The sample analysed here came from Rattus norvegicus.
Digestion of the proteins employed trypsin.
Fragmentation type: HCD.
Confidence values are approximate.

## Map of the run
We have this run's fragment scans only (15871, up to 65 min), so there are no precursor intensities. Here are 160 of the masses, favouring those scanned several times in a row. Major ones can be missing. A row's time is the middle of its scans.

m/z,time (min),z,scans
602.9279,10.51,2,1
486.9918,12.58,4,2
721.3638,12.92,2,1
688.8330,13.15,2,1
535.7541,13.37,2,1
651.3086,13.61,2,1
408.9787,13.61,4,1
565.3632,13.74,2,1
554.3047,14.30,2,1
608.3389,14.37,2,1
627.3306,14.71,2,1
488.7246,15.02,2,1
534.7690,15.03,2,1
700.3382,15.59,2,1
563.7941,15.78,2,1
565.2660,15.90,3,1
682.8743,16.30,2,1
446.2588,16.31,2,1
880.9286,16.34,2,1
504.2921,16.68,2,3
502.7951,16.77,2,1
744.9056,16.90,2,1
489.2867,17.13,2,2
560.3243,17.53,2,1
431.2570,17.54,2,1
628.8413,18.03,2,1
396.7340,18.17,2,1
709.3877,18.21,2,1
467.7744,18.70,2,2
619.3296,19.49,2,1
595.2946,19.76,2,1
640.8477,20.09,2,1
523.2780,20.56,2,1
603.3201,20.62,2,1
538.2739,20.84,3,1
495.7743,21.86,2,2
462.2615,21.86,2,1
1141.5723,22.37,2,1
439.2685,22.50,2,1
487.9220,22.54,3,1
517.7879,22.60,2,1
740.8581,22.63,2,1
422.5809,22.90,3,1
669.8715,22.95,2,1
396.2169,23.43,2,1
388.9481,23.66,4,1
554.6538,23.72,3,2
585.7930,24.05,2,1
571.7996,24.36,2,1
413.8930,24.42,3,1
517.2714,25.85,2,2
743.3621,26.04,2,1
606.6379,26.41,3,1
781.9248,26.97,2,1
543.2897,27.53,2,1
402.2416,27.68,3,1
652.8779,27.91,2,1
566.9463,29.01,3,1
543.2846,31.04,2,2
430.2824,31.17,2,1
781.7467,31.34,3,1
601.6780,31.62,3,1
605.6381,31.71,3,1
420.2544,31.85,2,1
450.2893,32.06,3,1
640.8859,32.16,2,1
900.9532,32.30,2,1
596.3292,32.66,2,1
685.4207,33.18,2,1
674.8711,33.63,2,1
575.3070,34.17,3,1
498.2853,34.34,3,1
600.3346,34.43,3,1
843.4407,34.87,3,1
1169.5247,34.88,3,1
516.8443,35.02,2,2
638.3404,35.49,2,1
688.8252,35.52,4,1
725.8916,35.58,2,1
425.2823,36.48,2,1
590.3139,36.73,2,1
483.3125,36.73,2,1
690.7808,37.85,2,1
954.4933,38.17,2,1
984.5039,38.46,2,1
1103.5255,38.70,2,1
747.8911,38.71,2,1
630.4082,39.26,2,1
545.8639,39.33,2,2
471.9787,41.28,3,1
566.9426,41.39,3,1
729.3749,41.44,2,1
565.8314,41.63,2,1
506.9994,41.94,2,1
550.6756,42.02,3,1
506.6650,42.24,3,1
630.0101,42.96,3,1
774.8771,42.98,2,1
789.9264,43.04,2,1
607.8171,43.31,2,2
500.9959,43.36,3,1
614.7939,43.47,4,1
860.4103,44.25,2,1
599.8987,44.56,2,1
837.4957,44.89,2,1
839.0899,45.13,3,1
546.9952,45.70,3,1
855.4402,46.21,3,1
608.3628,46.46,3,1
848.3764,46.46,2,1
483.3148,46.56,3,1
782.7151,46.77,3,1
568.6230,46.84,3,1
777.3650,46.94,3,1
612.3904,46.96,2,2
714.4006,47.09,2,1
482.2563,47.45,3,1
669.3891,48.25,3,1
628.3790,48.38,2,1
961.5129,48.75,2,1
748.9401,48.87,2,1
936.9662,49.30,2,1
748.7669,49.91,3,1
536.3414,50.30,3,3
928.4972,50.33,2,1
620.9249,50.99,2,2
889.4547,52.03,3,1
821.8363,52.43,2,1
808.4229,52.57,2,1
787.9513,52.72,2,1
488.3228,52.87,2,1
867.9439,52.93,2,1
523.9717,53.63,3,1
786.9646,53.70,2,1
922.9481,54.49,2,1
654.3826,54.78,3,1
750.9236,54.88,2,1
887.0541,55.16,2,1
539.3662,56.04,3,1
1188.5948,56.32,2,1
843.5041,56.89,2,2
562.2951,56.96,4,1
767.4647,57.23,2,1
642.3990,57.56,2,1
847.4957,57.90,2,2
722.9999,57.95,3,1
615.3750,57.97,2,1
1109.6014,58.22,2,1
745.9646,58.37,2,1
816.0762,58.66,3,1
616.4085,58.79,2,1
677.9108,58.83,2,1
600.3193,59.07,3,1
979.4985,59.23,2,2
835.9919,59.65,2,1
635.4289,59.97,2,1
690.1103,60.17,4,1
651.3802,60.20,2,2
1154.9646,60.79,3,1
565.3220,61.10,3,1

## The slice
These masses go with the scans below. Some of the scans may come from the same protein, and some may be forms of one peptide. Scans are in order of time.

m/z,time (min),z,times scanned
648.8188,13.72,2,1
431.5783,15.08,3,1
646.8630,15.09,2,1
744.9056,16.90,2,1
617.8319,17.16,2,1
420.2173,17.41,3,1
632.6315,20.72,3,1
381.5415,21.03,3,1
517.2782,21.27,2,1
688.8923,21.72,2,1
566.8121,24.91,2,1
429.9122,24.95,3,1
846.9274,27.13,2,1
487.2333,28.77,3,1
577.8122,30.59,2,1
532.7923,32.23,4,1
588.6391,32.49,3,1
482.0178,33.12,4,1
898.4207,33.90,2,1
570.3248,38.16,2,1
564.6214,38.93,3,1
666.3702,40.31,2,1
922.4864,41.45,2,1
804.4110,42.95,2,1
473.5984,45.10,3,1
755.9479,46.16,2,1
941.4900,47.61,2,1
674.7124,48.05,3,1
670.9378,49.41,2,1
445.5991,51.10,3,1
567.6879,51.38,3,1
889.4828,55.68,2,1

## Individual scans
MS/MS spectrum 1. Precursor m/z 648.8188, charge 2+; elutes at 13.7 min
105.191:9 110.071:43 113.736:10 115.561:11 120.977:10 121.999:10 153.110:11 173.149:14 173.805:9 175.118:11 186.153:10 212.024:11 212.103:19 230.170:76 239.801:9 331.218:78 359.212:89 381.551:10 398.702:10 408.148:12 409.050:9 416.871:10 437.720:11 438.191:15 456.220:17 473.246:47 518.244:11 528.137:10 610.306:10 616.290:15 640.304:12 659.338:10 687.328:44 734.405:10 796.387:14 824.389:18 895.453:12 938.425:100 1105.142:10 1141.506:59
Shortlist:
1) [+229.1629]-EPC[+57.0215]AHPNSR, very strong, 99%
Source protein: Phosphoenolpyruvate carboxykinase [GTP], mitochondrial (Pck2, F1LQJ7)
Matched peaks: 938.425: y8, 359.212: b1, 331.218: a1, 230.170: whole tag, 473.246: y4, 687.328: b4, 110.071: imm H, 212.103: internal PN, 824.389: b5, 456.220: y4-NH3, 616.290: b3, 640.304: precursor-NH3²⁺, 175.118: y1, 518.244: b7²⁺, 659.338: a4, 610.306: y5

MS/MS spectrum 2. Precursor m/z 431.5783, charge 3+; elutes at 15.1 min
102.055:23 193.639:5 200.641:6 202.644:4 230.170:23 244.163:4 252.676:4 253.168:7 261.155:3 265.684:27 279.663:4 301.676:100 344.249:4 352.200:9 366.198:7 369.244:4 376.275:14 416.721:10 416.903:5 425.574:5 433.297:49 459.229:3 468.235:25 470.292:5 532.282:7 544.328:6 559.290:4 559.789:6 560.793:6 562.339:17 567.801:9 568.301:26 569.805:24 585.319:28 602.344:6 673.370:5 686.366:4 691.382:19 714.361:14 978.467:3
Shortlist:
1) [+229.1629]-RTDEEGK[+229.1629], very strong, 99%
Source protein: Heterogeneous nuclear ribonucleoprotein U-like 1 (Hnrnpul1, D4A962)
Matched peaks: 301.676: b3²⁺, 433.297: y2, 585.319: b3-NH3, 230.170: whole tag, 102.055: imm E, 691.382: y4, 562.339: y3, 376.275: y1, 714.361: b4-NH3, 366.198: b4²⁺, 544.328: y3-H2O, 602.344: b3, 470.292: b2-NH3, 673.370: y4-H2O, 425.574: precursor-H2O³⁺, 193.639: b1²⁺, 244.163: b2²⁺, 459.229: b6²⁺

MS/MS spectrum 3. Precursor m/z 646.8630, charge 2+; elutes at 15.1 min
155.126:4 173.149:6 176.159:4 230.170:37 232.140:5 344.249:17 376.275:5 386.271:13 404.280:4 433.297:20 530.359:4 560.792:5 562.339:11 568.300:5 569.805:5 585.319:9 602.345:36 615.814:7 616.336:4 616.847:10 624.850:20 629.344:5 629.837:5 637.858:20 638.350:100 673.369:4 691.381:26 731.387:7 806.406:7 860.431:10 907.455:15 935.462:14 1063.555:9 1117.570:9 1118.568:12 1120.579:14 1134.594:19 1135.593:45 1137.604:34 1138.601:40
Same neutral mass as scan 2, in a different charge state and at about the same time. Shared peaks include that scan's b3, y1, y2, y3 and y4.
Shortlist:
1) [+229.1629]-RTDEEGK[+229.1629], very strong, 99%
Source protein: Heterogeneous nuclear ribonucleoprotein U-like 1 (Hnrnpul1, D4A962)
Matched peaks: 638.350: precursor-NH3²⁺, 230.170: whole tag, 602.345: b3, 691.381: y4, 433.297: y2, 637.858: precursor-H2O²⁺, 907.455: y6, 386.271: b1, 562.339: y3, 860.431: b5, 585.319: b3-NH3, 731.387: b4, 806.406: y5, 376.275: y1, 673.369: y4-H2O

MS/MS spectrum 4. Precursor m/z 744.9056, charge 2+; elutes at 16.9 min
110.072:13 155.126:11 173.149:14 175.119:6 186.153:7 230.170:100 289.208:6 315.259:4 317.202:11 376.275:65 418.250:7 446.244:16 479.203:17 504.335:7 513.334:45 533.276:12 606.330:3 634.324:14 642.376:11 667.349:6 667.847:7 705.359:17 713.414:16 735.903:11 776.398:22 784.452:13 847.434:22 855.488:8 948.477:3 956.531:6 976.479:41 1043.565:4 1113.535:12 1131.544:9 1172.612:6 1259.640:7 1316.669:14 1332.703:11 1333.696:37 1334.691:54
Shortlist:
1) [+229.1629]-SESTAAAEHK[+229.1629], very strong, 99%
Source protein: Phosphoenolpyruvate carboxykinase [GTP], mitochondrial (Pck2, F1LQJ7)
Matched peaks: 230.170: whole tag, 376.275: y1, 513.334: y2, 976.479: b8, 776.398: b6, 847.434: b7, 705.359: b5, 446.244: b2, 713.414: y4, 634.324: b4, 784.452: y5, 110.072: imm H, 1113.535: b9, 533.276: b3, 642.376: y3, 735.903: precursor-H2O²⁺, 317.202: b1, 855.488: y6, 418.250: a2, 1172.612: y9, 956.531: y7, 289.208: a1, 1043.565: y8, 606.330: a4, 948.477: a8

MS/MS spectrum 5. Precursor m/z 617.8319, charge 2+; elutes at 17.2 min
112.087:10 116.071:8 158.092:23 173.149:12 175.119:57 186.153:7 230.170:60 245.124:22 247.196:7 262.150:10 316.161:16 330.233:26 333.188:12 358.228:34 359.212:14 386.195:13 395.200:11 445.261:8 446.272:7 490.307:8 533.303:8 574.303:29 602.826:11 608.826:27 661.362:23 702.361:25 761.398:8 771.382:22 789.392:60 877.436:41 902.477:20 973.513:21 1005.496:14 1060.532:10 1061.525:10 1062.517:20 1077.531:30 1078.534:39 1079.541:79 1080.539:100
Shortlist:
1) [+229.1629]-QSEQSIASR, very strong, 99%
Source protein: E3 ubiquitin-protein ligase LRSAM1 (Lrsam1, A0A8I6AEY5)
Matched peaks: 789.392: b5, 230.170: whole tag, 175.119: y1, 877.436: y8, 358.228: b1, 574.303: b3, 608.826: precursor-H2O²⁺, 330.233: a1, 702.361: b4, 158.092: y1-NH3, 661.362: y6, 245.124: y2-NH3, 771.382: b5-H2O, 973.513: b7, 902.477: b6, 316.161: y3-NH3, 333.188: y3, 262.150: y2, 112.087: imm R-NH3, 445.261: b2, 761.398: a5, 533.303: y5, 446.272: y4

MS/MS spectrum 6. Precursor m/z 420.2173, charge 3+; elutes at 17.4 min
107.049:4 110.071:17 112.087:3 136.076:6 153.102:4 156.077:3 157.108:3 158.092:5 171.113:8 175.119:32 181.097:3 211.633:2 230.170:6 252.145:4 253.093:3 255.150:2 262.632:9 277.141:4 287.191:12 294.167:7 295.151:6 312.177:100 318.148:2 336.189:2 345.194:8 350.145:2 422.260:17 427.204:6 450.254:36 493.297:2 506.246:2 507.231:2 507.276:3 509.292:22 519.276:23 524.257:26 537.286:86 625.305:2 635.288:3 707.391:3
Shortlist:
1) [+229.1629]-GYSPTPDHR, very strong, 99%
Source protein: Latent-transforming growth factor beta-binding protein 1 (Ltbp1, Q00918)
Matched peaks: 312.177: y2, 537.286: b3, 450.254: b2, 175.119: y1, 524.257: y4, 519.276: b3-H2O, 509.292: a3, 422.260: a2, 110.071: imm H, 287.191: b1, 262.632: y4²⁺, 294.167: y2-H2O, 230.170: whole tag, 136.076: imm Y, 295.151: y2-NH3, 427.204: y3, 158.092: y1-NH3, 157.108: y1-H2O, 253.093: internal DH, 112.087: imm R-NH3, 350.145: internal PDH, 507.231: y4-NH3, 506.246: y4-H2O, 625.305: y5

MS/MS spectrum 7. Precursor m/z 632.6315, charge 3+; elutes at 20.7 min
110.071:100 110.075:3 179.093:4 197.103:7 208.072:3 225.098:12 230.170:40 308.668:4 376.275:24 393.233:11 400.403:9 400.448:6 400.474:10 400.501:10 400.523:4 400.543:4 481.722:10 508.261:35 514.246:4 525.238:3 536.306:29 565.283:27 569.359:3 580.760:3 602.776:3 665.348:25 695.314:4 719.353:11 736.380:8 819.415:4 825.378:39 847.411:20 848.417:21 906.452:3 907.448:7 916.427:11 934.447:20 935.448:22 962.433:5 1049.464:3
Shortlist:
1) [+229.1629]-YDGPGQSHC[+57.0215]EC[+57.0215]K[+229.1629], very strong, 99%
Source protein: Stabilin 2 (Stab2, F1LZZ6)
Matched peaks: 110.071: imm H, 230.170: whole tag, 825.378: y4, 508.261: b2, 536.306: y2, 565.283: b3, 665.348: y3, 376.275: y1, 935.448: b7 isotope, 848.417: b6 isotope, 847.411: b6, 934.447: b7, 225.098: internal SH, 719.353: b5, 393.233: b1, 916.427: b7-H2O, 481.722: y5²⁺, 197.103: internal SH-CO, 962.433: y5, 819.415: a6, 1049.464: y6, 525.238: y6²⁺, 906.452: a7

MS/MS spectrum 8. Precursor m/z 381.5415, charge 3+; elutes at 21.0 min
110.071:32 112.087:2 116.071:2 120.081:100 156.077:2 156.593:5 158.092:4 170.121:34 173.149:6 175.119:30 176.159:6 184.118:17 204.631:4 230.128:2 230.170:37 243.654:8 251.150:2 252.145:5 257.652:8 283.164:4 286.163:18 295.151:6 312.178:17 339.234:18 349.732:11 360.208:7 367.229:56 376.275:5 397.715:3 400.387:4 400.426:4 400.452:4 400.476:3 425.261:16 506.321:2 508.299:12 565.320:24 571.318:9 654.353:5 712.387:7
Shortlist:
1) [+229.1629]-HFGM[+15.9949]LHR, very strong, 99%
Source protein: Hsp90 co-chaperone Cdc37 (Cdc37, Q63692)
Matched peaks: 120.081: imm F, 367.229: b1, 230.170: whole tag, 110.071: imm H, 175.119: y1, 565.320: y5-CH4SO, 339.234: a1, 286.163: b3²⁺, 184.118: b1²⁺, 312.178: y2, 425.261: y3, 508.299: y4-CH4SO, 571.318: b3, 257.652: b2²⁺, 360.208: precursor-CH4SO³⁺, 712.387: y6-CH4SO, 295.151: y2-NH3, 156.593: y2²⁺, 654.353: b4-CH4SO, 158.092: y1-NH3, 112.087: imm R-NH3, 251.150: internal LH

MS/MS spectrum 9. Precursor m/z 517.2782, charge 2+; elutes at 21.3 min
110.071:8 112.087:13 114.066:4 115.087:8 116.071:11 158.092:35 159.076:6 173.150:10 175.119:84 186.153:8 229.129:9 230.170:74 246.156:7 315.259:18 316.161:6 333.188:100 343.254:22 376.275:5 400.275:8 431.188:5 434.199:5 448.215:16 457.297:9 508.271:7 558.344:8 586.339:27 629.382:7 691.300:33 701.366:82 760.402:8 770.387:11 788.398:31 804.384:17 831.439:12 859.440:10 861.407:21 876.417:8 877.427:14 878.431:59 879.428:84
Shortlist:
1) [+229.1629]-LGGEDSAR, very strong, 99%
Source protein: Phosphoenolpyruvate carboxykinase [GTP], mitochondrial (Pck2, F1LQJ7)
Matched peaks: 333.188: y3, 175.119: y1, 701.366: b5, 230.170: whole tag, 158.092: y1-NH3, 691.300: y7, 788.398: b6, 586.339: b4, 343.254: b1, 315.259: a1, 448.215: y4, 112.087: imm R-NH3, 831.439: a7, 770.387: b6-H2O, 859.440: b7, 457.297: b3, 229.129: y2-NH3, 400.275: b2, 760.402: a6, 558.344: a4, 508.271: precursor-H2O²⁺, 246.156: y2, 316.161: y3-NH3, 159.076: internal SA, 431.188: y4-NH3

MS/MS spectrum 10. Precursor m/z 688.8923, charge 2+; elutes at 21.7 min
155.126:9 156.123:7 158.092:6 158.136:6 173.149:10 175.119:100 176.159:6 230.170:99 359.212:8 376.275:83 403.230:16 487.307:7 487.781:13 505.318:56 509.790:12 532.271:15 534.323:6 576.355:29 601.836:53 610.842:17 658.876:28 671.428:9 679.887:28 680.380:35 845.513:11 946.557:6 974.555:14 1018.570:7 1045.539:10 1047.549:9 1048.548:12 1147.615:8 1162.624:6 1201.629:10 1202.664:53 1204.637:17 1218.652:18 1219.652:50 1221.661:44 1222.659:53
Shortlist:
1) [+229.1629]-EK[+229.1629]EELDR, weak, 55%
2) [+229.1629]-EK[+229.1629]EEIDR, very weak, 35%
Leucine and isoleucine cannot be told apart here.
Source protein: Hsp90 co-chaperone Cdc37 (Cdc37, Q63692) (or a close relative)
Matched peaks (best match): 175.119: y1, 230.170: whole tag, 1202.664: b6, 601.836: b6²⁺, 680.380: precursor-NH3²⁺, 679.887: precursor-H2O²⁺, 403.230: y3, 532.271: y4, 974.555: b4, 487.781: b4²⁺, 509.790: y6²⁺, 845.513: b3, 359.212: b1, 1018.570: y6, 158.092: y1-NH3, 946.557: a4

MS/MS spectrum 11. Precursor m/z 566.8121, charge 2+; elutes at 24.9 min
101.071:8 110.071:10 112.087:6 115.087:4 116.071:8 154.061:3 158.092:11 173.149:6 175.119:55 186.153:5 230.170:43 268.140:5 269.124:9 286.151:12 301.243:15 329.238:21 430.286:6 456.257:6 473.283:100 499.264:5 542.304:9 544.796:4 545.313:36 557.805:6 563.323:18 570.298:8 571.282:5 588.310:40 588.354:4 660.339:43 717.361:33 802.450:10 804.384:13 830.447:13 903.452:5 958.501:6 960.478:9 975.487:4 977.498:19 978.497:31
Shortlist:
1) [+229.1629]-VTDN[+0.9840]GLQR, very strong, 99%
Source protein: Hexokinase-2 (Hk2, P27881)
Matched peaks: 473.283: y4, 175.119: y1, 230.170: whole tag, 660.339: b4, 588.310: y5, 545.313: b3, 717.361: b5, 329.238: b1, 301.243: a1, 830.447: b6, 804.384: y7, 286.151: y2-NH3, 158.092: y1-NH3, 802.450: a6, 101.071: imm Q, 958.501: b7, 430.286: b2, 456.257: y4-NH3, 557.805: precursor-H2O²⁺, 112.087: imm R-NH3, 571.282: y5-NH3

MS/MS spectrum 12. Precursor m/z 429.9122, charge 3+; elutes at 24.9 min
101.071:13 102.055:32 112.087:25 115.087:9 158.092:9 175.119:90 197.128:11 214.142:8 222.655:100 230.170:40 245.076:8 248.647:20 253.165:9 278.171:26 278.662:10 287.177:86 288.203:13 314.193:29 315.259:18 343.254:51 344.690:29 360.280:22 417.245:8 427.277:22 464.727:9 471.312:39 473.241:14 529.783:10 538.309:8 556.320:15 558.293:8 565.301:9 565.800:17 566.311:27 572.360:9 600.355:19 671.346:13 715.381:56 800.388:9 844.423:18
Shortlist:
1) [+229.1629]-LQEDEIRR, very strong, 99%
Source protein: UBX domain-containing protein 1 (Ubxn1, Q499N6)
Matched peaks: 222.655: y3²⁺, 175.119: y1, 287.177: y4²⁺, 715.381: b4, 343.254: b1, 230.170: whole tag, 471.312: b2, 102.055: imm E, 314.193: y2-NH3, 344.690: y5²⁺, 278.171: y4-H2O²⁺, 112.087: imm R-NH3, 427.277: y3-NH3, 600.355: b3, 844.423: b5, 315.259: a1, 556.320: y4-NH3, 473.241: y7²⁺, 101.071: imm Q, 671.346: y5-NH3, 278.662: y4-NH3²⁺, 464.727: y7-NH3²⁺, 158.092: y1-NH3, 572.360: a3, 800.388: y6-NH3, 245.076: internal ED, 214.142: y3-NH3²⁺

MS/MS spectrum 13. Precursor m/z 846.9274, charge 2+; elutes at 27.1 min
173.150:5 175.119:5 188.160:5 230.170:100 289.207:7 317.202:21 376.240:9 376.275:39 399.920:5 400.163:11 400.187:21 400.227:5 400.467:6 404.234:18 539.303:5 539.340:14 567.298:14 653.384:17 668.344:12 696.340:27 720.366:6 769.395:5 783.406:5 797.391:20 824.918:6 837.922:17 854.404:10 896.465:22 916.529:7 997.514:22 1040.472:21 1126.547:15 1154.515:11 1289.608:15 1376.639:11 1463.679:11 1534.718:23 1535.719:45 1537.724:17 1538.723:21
Shortlist:
1) [+229.1629]-SSYETGGENYK[+229.1629], very strong, 99%
Source protein: Latent-transforming growth factor beta-binding protein 1 (Ltbp1, Q00918)
Matched peaks: 230.170: whole tag, 376.275: y1, 696.340: b4, 997.514: y7, 896.465: y6, 1040.472: b8, 317.202: b1, 797.391: b5, 404.234: b2, 837.922: precursor-H2O²⁺, 653.384: y3, 1126.547: y8, 1289.608: y9, 567.298: b3, 539.340: y2, 668.344: a4, 1154.515: b9, 1376.639: y10, 854.404: b6, 376.240: a2, 289.207: a1, 769.395: a5, 539.303: a3

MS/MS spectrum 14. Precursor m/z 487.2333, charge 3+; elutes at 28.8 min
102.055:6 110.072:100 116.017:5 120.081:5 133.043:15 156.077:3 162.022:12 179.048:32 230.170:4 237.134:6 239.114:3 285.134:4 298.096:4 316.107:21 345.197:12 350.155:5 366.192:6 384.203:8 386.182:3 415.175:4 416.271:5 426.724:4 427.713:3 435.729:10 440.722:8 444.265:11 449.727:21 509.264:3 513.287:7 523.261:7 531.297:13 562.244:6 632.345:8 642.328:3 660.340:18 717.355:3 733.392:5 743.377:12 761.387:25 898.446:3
Shortlist:
1) [+229.1629]-DVSETHFVHC[+57.0215], very strong, 99%
Source protein: Insulin-like growth factor-binding protein complex acid labile subunit (Igfals, P35859)
Matched peaks: 110.072: imm H, 179.048: y1, 761.387: b5, 316.107: y2, 449.727: b6²⁺, 660.340: b4, 133.043: imm C(cam), 531.297: b3, 345.197: b1, 743.377: b5-H2O, 444.265: b2, 384.203: internal HFV, 440.722: b6-H2O²⁺, 632.345: a4, 513.287: b3-H2O, 523.261: b7²⁺, 237.134: internal VH, 102.055: imm E, 562.244: y4, 350.155: y5²⁺, 120.081: imm F, 416.271: a2, 733.392: a5, 285.134: internal HF, 415.175: y3, 298.096: y2-H2O, 230.170: whole tag, 898.446: b6, 239.114: internal TH, 386.182: internal THF, 642.328: b4-H2O

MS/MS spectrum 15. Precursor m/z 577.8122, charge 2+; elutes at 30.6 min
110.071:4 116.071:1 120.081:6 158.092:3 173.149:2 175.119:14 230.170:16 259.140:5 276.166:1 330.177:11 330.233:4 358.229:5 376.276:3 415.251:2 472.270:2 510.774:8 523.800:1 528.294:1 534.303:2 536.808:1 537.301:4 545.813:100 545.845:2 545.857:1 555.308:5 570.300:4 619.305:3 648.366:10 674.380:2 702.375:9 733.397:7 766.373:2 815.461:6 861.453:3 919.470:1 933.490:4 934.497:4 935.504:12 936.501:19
Shortlist:
1) [+229.1629]-QGGM[+15.9949]FLTR, very strong, 99%
Source protein: Heat shock 70 kDa protein 13 (Hspa13, O35162)
Matched peaks: 545.813: precursor-CH4SO²⁺, 230.170: whole tag, 175.119: y1, 702.375: b5-CH4SO, 733.397: y7-CH4SO, 815.461: b6-CH4SO, 120.081: imm F, 259.140: y2-NH3, 358.229: b1, 555.308: b4-CH4SO, 330.233: a1, 861.453: b6-H2O, 619.305: b4, 158.092: y1-NH3, 472.270: b3, 766.373: b5, 415.251: b2, 276.166: y2

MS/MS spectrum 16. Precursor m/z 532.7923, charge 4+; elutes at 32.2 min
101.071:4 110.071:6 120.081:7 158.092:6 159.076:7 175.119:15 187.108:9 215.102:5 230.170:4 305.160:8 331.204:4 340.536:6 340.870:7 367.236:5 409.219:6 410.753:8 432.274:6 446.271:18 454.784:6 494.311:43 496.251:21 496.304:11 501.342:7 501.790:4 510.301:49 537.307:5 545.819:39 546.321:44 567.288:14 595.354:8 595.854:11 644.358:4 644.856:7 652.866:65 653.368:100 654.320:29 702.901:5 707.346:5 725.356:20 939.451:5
Shortlist:
1) [+229.1629]-RPLHSAQAVDVASASSFR, very strong, 99%
Source protein: Aminopeptidase B (Rnpep, O09175)
Matched peaks: 653.368: b10²⁺ isotope, 652.866: b10²⁺, 510.301: b7²⁺, 546.321: b8²⁺ isotope, 545.819: b8²⁺, 654.320: y6, 496.251: y4, 725.356: y7, 446.271: b6²⁺, 175.119: y1, 567.288: y5, 595.854: b9²⁺ isotope, 187.108: internal VD-CO, 595.354: b9²⁺, 305.160: y2-NH3, 410.753: b5²⁺, 159.076: internal SA, 120.081: imm F, 340.870: b7³⁺ isotope, 340.536: b7³⁺, 409.219: y3, 110.071: imm H, 158.092: y1-NH3, 537.307: b8-NH3²⁺, 707.346: y7-H2O, 215.102: internal VD, 367.236: b4²⁺, 939.451: y9, 644.358: b10-NH3²⁺, 101.071: imm Q, 230.170: whole tag, 501.790: b7-NH3²⁺

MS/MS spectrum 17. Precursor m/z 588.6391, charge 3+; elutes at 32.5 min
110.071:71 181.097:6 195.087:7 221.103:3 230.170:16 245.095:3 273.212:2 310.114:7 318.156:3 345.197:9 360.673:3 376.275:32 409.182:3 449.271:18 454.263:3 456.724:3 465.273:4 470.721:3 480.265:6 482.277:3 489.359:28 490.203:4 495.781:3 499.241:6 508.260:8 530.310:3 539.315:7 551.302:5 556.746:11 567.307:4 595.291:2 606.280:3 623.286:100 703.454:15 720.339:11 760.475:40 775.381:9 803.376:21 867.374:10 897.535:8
Shortlist:
1) [+229.1629]-DYDPM[+15.9949]HGDVIK[+229.1629], very strong, 99%
Source protein: Tyrosine-protein kinase Lyn (Lyn, Q07014)
Matched peaks: 623.286: b3, 110.071: imm H, 760.475: y5, 376.275: y1, 489.359: y2, 803.376: b5-CH4SO, 449.271: y6²⁺, 230.170: whole tag, 703.454: y4, 720.339: b4, 867.374: b5, 345.197: b1, 897.535: y6, 508.260: b2, 310.114: internal HGD, 195.087: internal HG, 480.265: a2, 567.307: precursor-CH4SO³⁺, 245.095: internal PM[+15.9949], 409.182: internal HGDV, 595.291: a3

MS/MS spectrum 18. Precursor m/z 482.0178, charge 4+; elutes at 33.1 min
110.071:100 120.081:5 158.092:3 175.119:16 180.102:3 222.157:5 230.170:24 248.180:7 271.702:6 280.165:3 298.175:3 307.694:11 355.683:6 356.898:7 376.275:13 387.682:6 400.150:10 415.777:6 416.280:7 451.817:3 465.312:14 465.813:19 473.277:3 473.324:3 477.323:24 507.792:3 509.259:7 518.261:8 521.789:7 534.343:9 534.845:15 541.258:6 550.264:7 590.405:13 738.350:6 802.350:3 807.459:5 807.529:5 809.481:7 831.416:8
Shortlist:
1) [+229.1629]-QC[+57.0215]M[+15.9949]HPLSVHLTK[+229.1629], very strong, 99%
Source protein: Latent-transforming growth factor beta-binding protein 1 (Ltbp1, Q00918)
Matched peaks: 110.071: imm H, 477.323: y2, 230.170: whole tag, 590.405: y3, 376.275: y1, 518.261: b2, 550.264: b7²⁺, 541.258: b7-H2O²⁺, 738.350: b4-CH4SO, 298.175: internal PLS, 802.350: b4, 280.165: internal PLS-H2O

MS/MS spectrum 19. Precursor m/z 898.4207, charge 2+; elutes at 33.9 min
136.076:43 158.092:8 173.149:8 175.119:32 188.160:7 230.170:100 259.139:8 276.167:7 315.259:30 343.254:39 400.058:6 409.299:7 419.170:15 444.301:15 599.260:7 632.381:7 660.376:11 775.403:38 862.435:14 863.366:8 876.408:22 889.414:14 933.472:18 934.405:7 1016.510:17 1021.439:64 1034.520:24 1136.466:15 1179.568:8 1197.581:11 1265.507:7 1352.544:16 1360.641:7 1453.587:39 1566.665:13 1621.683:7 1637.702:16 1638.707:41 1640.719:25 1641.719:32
Shortlist:
1) [+229.1629]-LTSEDSATYYC[+57.0215]TR, very strong, 99%
Source protein: Ig-like domain-containing protein (A0ABK0LGP7)
Matched peaks: 230.170: whole tag, 1021.439: y8, 136.076: imm Y, 1453.587: y12, 343.254: b1, 775.403: b5, 175.119: y1, 315.259: a1, 1034.520: b8, 933.472: b7, 1016.510: b8-H2O, 1352.544: y11, 1136.466: y9, 444.301: b2, 419.170: y3-NH3, 889.414: precursor-H2O²⁺, 862.435: b6, 660.376: b4, 1197.581: b9, 259.139: y2-NH3, 1179.568: b9-H2O, 158.092: y1-NH3, 863.366: y6, 934.405: y7, 599.260: y4, 1265.507: y10, 1360.641: b10, 276.167: y2, 632.381: a4

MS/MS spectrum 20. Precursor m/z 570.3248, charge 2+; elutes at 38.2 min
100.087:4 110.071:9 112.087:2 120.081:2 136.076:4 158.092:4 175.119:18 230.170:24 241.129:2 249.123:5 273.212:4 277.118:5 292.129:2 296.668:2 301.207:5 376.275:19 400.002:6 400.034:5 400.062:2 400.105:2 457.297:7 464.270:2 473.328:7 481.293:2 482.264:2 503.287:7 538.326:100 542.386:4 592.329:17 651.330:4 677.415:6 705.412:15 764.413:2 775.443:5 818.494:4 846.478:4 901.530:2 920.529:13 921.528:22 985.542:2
Shortlist:
1) [+229.1629]-AYQILM[+15.9949]R, very strong, 99%
Source protein: Hexokinase-2 (Hk2, P27881)
Matched peaks: 538.326: precursor-CH4SO²⁺, 230.170: whole tag, 175.119: y1, 592.329: b3, 705.412: b4, 677.415: a4, 775.443: y6-CH4SO, 301.207: b1, 818.494: b5, 136.076: imm Y, 158.092: y1-NH3, 273.212: a1, 901.530: b6-CH4SO, 112.087: imm R-NH3, 464.270: b2

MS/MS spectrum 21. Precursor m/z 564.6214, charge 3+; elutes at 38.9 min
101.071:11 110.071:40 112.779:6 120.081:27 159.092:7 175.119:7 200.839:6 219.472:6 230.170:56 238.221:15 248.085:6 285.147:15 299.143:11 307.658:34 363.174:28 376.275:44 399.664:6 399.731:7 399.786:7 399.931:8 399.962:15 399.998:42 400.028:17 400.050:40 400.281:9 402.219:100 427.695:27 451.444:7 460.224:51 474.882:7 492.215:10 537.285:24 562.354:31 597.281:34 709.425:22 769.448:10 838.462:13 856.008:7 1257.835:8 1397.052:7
Shortlist:
1) [+229.1629]-N[+0.9840]DHQEEFWK[+229.1629], very strong, 98%
Source protein: Aminopeptidase B (Rnpep, O09175)
Matched peaks: 230.170: whole tag, 460.224: b2, 376.275: y1, 110.071: imm H, 597.281: b3, 562.354: y2, 363.174: b4²⁺, 120.081: imm F, 427.695: b5²⁺, 709.425: y3, 838.462: y4, 101.071: imm Q, 299.143: b3²⁺, 492.215: b6²⁺, 159.092: imm W

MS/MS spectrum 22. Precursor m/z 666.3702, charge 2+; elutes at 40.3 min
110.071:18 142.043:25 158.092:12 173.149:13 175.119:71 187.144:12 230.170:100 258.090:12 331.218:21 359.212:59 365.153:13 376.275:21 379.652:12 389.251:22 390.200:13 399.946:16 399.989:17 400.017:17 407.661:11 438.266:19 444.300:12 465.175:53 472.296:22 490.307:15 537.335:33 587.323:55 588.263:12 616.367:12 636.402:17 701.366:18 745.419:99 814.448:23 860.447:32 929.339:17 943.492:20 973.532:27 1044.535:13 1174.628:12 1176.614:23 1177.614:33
Shortlist:
1) [+229.1629]-EIDGGLETIR, very strong, 99%
Source protein: Electron transfer flavoprotein subunit beta (Etfb, Q68FU3)
Matched peaks: 230.170: whole tag, 745.419: y7, 175.119: y1, 359.212: b1, 587.323: b3, 860.447: y8, 973.532: y9, 814.448: b6, 389.251: y3, 472.296: b2, 331.218: a1, 943.492: b7, 701.366: b5, 1044.535: b8, 444.300: a2, 158.092: y1-NH3

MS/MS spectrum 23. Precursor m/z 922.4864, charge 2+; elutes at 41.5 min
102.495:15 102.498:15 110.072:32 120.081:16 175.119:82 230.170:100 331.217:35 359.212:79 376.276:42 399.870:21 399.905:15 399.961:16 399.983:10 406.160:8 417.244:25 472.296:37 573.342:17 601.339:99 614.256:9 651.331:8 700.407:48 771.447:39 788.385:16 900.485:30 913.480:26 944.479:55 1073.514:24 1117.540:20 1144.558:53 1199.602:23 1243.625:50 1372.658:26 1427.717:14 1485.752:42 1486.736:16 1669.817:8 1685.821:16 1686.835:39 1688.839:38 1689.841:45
Shortlist:
1) [+229.1629]-ELEVAEGGGQVELER, very strong, 99%
Source protein: Hsp90 co-chaperone Cdc37 (Cdc37, Q63692)
Matched peaks: 230.170: whole tag, 601.339: b3, 175.119: y1, 359.212: b1, 944.479: y9, 1144.558: y11, 1243.625: y12, 700.407: b4, 1485.752: y14, 771.447: b5, 472.296: b2, 331.217: a1, 900.485: b6, 913.480: precursor-H2O²⁺, 1372.658: y13, 417.244: y3, 1073.514: y10, 1199.602: b10, 573.342: a3, 1427.717: b12

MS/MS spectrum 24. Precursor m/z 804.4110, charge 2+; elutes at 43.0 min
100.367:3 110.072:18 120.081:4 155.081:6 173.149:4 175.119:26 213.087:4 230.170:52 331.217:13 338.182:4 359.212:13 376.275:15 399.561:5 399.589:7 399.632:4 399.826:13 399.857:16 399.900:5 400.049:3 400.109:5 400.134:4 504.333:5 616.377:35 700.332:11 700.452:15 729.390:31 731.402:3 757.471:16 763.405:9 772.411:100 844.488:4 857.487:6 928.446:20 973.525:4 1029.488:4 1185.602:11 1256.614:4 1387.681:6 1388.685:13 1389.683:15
Shortlist:
1) [+229.1629]-EM[+15.9949]EELDTLNIR, very strong, 99%
Source protein: DDB1- and CUL4-associated factor 6 (Dcaf6, A0A8I5ZQH9)
Matched peaks: 772.411: precursor-CH4SO²⁺, 230.170: whole tag, 616.377: y5, 175.119: y1, 928.446: b6-CH4SO, 359.212: b1, 331.217: a1, 700.332: b4-CH4SO, 1185.602: y10-CH4SO, 1256.614: b9-CH4SO, 1029.488: b7-CH4SO, 973.525: y8, 844.488: y7, 731.402: y6

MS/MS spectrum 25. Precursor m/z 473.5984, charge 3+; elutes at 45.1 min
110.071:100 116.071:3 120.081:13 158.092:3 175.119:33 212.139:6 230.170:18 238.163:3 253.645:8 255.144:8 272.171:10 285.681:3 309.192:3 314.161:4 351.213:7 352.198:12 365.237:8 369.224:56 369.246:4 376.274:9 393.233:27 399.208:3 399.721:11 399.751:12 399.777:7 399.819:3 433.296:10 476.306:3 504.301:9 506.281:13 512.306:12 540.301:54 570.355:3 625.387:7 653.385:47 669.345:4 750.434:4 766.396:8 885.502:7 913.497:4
Shortlist:
1) [+229.1629]-YFLPYHPPR, very strong, 99%
Source protein: Caspase recruitment domain-containing protein 11 (Card11, A0A8I5ZNJ6)
Matched peaks: 110.071: imm H, 369.224: y3, 540.301: b2, 653.385: b3, 175.119: y1, 393.233: b1, 230.170: whole tag, 120.081: imm F, 506.281: y4, 512.306: a2, 352.198: y3-NH3, 272.171: y2, 255.144: y2-NH3, 365.237: a1, 253.645: y4²⁺, 766.396: y6, 351.213: y3-H2O, 885.502: a5, 625.387: a3, 913.497: b5, 750.434: b4, 669.345: y5, 158.092: y1-NH3

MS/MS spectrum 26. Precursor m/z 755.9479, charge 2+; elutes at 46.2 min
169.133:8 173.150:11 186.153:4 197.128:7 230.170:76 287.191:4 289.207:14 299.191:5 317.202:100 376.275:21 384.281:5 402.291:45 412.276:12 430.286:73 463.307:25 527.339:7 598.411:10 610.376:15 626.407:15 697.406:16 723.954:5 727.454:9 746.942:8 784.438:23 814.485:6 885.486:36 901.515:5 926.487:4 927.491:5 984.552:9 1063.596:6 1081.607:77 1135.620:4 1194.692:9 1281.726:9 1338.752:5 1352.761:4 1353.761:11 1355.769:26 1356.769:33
Shortlist:
1) [+229.1629]-SLPVTSSFSK[+229.1629], very strong, 99%
Source protein: Caspase recruitment domain-containing protein 11 (Card11, A0A8I5ZNJ6)
Matched peaks: 317.202: b1, 1081.607: y8, 230.170: whole tag, 430.286: b2, 402.291: a2, 885.486: y6, 463.307: y2, 784.438: y5, 376.275: y1, 697.406: y4, 626.407: b4, 610.376: y3, 289.207: a1, 412.276: b2-H2O, 598.411: a4, 1194.692: y9, 984.552: y7, 727.454: b5, 746.942: precursor-H2O²⁺, 169.133: internal PV-CO, 527.339: b3, 197.128: internal PV, 1063.596: y8-H2O, 814.485: b6, 901.515: b7, 1135.620: b9

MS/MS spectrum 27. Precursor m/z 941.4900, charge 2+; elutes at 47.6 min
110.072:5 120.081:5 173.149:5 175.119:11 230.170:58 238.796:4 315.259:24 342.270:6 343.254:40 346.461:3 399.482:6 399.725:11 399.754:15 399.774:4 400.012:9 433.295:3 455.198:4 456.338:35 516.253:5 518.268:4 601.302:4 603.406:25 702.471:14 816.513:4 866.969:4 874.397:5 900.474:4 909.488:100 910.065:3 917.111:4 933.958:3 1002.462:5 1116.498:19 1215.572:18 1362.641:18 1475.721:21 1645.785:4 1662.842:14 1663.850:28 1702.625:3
Shortlist:
1) [+229.1629]-ILFVNQGSEM[+15.9949]ASQGR, very strong, 99%
Source protein: Ufm1-specific protease 2 (Ufsp2, Q5XIB4)
Matched peaks: 909.488: precursor-CH4SO²⁺, 230.170: whole tag, 343.254: b1, 456.338: b2, 603.406: b3, 315.259: a1, 1475.721: y14-CH4SO, 1116.498: y11-CH4SO, 1362.641: y13-CH4SO, 1215.572: y12-CH4SO, 702.471: b4, 175.119: y1, 1002.462: y10-CH4SO, 120.081: imm F, 874.397: y9-CH4SO, 816.513: b5, 518.268: y5, 601.302: y6-CH4SO

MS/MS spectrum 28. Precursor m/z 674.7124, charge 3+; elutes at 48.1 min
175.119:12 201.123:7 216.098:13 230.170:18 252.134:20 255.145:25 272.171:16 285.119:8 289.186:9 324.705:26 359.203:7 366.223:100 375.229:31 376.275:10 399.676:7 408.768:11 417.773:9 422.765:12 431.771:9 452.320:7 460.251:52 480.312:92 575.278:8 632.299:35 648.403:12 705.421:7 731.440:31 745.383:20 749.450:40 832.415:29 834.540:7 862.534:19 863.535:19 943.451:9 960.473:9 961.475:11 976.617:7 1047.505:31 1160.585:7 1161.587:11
Shortlist:
1) [+229.1629]-HLPATIISQSLGDTSPR, very strong, 99%
Source protein: Caspase recruitment domain-containing protein 11 (Card11, A0A8I5ZNJ6)
Matched peaks: 366.223: b5-H2O²⁺, 480.312: b2, 460.251: y4, 749.450: b5, 632.299: y6, 375.229: b5²⁺, 1047.505: y10, 731.440: b5-H2O, 832.415: y8, 324.705: b4²⁺, 255.145: y2-NH3, 745.383: y7, 863.535: b6 isotope, 862.534: b6, 230.170: whole tag, 272.171: y2, 216.098: internal SQ, 175.119: y1, 648.403: b4, 422.765: b6-H2O²⁺, 431.771: b6²⁺, 960.473: y9, 289.186: b3²⁺, 943.451: y9-NH3, 575.278: y5, 359.203: y3, 452.320: a2, 1160.585: y11, 834.540: a6, 201.123: internal IS

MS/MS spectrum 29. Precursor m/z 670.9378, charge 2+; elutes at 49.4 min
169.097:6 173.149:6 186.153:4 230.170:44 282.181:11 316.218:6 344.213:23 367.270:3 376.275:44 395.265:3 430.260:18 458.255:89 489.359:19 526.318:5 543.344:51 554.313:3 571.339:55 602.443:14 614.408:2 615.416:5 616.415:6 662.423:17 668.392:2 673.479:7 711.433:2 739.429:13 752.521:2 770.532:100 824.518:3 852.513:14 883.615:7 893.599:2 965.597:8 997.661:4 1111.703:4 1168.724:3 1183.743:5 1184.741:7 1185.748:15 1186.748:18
Shortlist:
1) [+229.1629]-NNIPALIK[+229.1629], very strong, 99%
Source protein: Stabilin 2 (Stab2, F1LZZ6)
Matched peaks: 770.532: y5, 458.255: b2, 571.339: b3, 543.344: a3, 230.170: whole tag, 376.275: y1, 344.213: b1, 489.359: y2, 430.260: a2, 662.423: precursor-NH3²⁺, 852.513: b6, 602.443: y3, 739.429: b5, 282.181: internal IPA, 965.597: b7, 673.479: y4, 883.615: y6, 316.218: a1, 169.097: internal PA, 997.661: y7, 395.265: internal IPAL, 824.518: a6, 554.313: b3-NH3, 711.433: a5, 668.392: b4

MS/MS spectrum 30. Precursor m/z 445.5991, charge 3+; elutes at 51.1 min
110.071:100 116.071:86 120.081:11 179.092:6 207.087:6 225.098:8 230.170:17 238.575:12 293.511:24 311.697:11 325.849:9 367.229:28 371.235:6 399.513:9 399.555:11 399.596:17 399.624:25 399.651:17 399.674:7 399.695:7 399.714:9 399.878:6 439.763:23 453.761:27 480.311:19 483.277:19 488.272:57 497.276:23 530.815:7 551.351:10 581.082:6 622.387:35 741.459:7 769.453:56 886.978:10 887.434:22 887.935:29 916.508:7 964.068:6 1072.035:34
Shortlist:
1) [+229.1629]-HIAAFHSILP, very strong, 99%
Source protein: Thymidine phosphorylase (Sco2, A0A8I5ZWG1)
Matched peaks: 110.071: imm H, 116.071: y1, 488.272: b7-H2O²⁺, 769.453: b5, 622.387: b4, 367.229: b1, 453.761: b6²⁺, 497.276: b7²⁺, 480.311: b2, 230.170: whole tag, 120.081: imm F, 311.697: b4²⁺, 551.351: b3, 225.098: internal HS, 741.459: a5, 207.087: internal HS-H2O

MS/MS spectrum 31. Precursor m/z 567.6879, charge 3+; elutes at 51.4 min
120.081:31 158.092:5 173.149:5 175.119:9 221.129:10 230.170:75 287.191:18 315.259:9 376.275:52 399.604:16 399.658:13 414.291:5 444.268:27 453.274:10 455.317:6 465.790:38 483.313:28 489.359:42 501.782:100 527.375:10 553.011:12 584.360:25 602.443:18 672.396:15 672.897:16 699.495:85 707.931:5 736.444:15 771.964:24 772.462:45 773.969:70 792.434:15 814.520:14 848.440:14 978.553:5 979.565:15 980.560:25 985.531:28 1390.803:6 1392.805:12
Shortlist:
1) [+229.1629]-GPVTFRDPLLK[+229.1629], very strong, 99%
Source protein: SH3 and multiple ankyrin repeat domains protein 3 (Shank3, Q9JLU4)
Matched peaks: 501.782: b7²⁺, 699.495: y4, 230.170: whole tag, 376.275: y1, 489.359: y2, 120.081: imm F, 985.531: b7-NH3, 483.313: b3, 444.268: b6²⁺, 584.360: b4, 287.191: b1, 602.443: y3, 814.520: y5, 455.317: a3, 707.931: y10²⁺

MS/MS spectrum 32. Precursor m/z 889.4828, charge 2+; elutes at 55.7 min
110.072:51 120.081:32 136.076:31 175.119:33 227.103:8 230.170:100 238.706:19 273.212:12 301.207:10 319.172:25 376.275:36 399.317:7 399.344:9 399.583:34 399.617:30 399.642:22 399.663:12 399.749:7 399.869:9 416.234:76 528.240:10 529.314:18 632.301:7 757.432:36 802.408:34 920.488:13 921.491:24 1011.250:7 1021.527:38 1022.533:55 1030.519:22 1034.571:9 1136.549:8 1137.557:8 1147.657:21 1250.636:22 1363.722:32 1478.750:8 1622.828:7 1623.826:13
Shortlist:
1) [+229.1629]-ADILDYLLSPEGSR, very strong, 99%
Source protein: Stabilin 2 (Stab2, F1LZZ6)
Matched peaks: 230.170: whole tag, 416.234: b2, 1021.527: y9, 757.432: b5, 175.119: y1, 136.076: imm Y, 319.172: y3, 529.314: b3, 920.488: b6, 273.212: a1, 528.240: y5-NH3, 301.207: b1, 1137.557: y10 isotope, 1136.549: y10, 632.301: y6

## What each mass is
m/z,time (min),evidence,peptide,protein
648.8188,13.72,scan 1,[+229.1629]-EPC[+57.0215]AHPNSR,Pck2
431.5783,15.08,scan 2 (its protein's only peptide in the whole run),[+229.1629]-RTDEEGK[+229.1629],Hnrnpul1 (rests on one peptide)
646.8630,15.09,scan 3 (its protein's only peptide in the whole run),[+229.1629]-RTDEEGK[+229.1629],Hnrnpul1 (rests on one peptide)
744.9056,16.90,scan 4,[+229.1629]-SESTAAAEHK[+229.1629],Pck2
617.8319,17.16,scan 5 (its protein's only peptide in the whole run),[+229.1629]-QSEQSIASR,Lrsam1 (rests on one peptide)
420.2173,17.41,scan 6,[+229.1629]-GYSPTPDHR,Ltbp1
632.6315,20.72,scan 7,[+229.1629]-YDGPGQSHC[+57.0215]EC[+57.0215]K[+229.1629],Stab2
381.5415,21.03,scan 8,[+229.1629]-HFGM[+15.9949]LHR,Cdc37
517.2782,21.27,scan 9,[+229.1629]-LGGEDSAR,Pck2
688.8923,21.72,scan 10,[+229.1629]-EK[+229.1629]EELDR (I or L uncertain),Cdc37 (or a close relative)
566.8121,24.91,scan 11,[+229.1629]-VTDN[+0.9840]GLQR,Hk2
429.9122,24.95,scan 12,[+229.1629]-LQEDEIRR,Ubxn1
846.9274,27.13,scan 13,[+229.1629]-SSYETGGENYK[+229.1629],Ltbp1
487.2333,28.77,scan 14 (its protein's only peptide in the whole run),[+229.1629]-DVSETHFVHC[+57.0215],Igfals (rests on one peptide)
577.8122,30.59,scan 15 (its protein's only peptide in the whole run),[+229.1629]-QGGM[+15.9949]FLTR,Hspa13 (rests on one peptide)
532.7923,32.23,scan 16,[+229.1629]-RPLHSAQAVDVASASSFR,Rnpep
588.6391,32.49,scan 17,[+229.1629]-DYDPM[+15.9949]HGDVIK[+229.1629],Lyn
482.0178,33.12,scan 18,[+229.1629]-QC[+57.0215]M[+15.9949]HPLSVHLTK[+229.1629],Ltbp1
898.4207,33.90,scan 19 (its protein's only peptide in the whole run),[+229.1629]-LTSEDSATYYC[+57.0215]TR,Ig-like domain-containing protein (A0ABK0LGP7) (rests on one peptide)
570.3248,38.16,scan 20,[+229.1629]-AYQILM[+15.9949]R,Hk2
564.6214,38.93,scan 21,[+229.1629]-N[+0.9840]DHQEEFWK[+229.1629],Rnpep
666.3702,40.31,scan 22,[+229.1629]-EIDGGLETIR,Etfb
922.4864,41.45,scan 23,[+229.1629]-ELEVAEGGGQVELER,Cdc37
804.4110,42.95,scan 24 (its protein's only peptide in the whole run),[+229.1629]-EM[+15.9949]EELDTLNIR,Dcaf6 (rests on one peptide)
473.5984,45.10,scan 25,[+229.1629]-YFLPYHPPR,Card11
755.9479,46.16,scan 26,[+229.1629]-SLPVTSSFSK[+229.1629],Card11
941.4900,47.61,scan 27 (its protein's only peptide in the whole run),[+229.1629]-ILFVNQGSEM[+15.9949]ASQGR,Ufsp2 (rests on one peptide)
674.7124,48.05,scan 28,[+229.1629]-HLPATIISQSLGDTSPR,Card11
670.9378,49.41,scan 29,[+229.1629]-NNIPALIK[+229.1629],Stab2
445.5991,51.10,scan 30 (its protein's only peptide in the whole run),[+229.1629]-HIAAFHSILP,Sco2 (rests on one peptide)
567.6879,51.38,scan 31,[+229.1629]-GPVTFRDPLLK[+229.1629],Shank3
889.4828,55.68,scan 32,[+229.1629]-ADILDYLLSPEGSR,Stab2

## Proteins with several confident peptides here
- Scans 1, 4 and 9: 3 peptides of Phosphoenolpyruvate carboxykinase [GTP], mitochondrial (Pck2, F1LQJ7). These scans cover residues 442-450, 507-516 and 589-596 of its 667 residues.
- Scans 6, 13 and 18: 3 peptides of Latent-transforming growth factor beta-binding protein 1 (Ltbp1, Q00918). These scans cover residues 680-691, 1059-1067 and 1404-1414 of its 1712 residues.
- Scans 7, 29 and 32: 3 peptides of Stabilin 2 (Stab2, F1LZZ6). These scans cover residues 305-316, 572-585 and 1058-1065 of its 2561 residues.
- Scans 8, 10 and 23: 3 peptides of Hsp90 co-chaperone Cdc37 (Cdc37, Q63692). These scans cover residues 46-52, 70-84 and 162-168 of its 379 residues. 1 of the peptides could also come from a close relative.
- Scans 11 and 20: 2 peptides of Hexokinase-2 (Hk2, P27881). These scans cover residues 97-104 and 352-358 of its 917 residues.
- Scans 16 and 21: 2 peptides of Aminopeptidase B (Rnpep, O09175). These scans cover residues 15-32 and 582-590 of its 650 residues.
- Scans 25, 26 and 28: 3 peptides of Caspase recruitment domain-containing protein 11 (Card11, A0A8I5ZNJ6). These scans cover residues 452-468, 489-497 and 541-550 of its 1154 residues.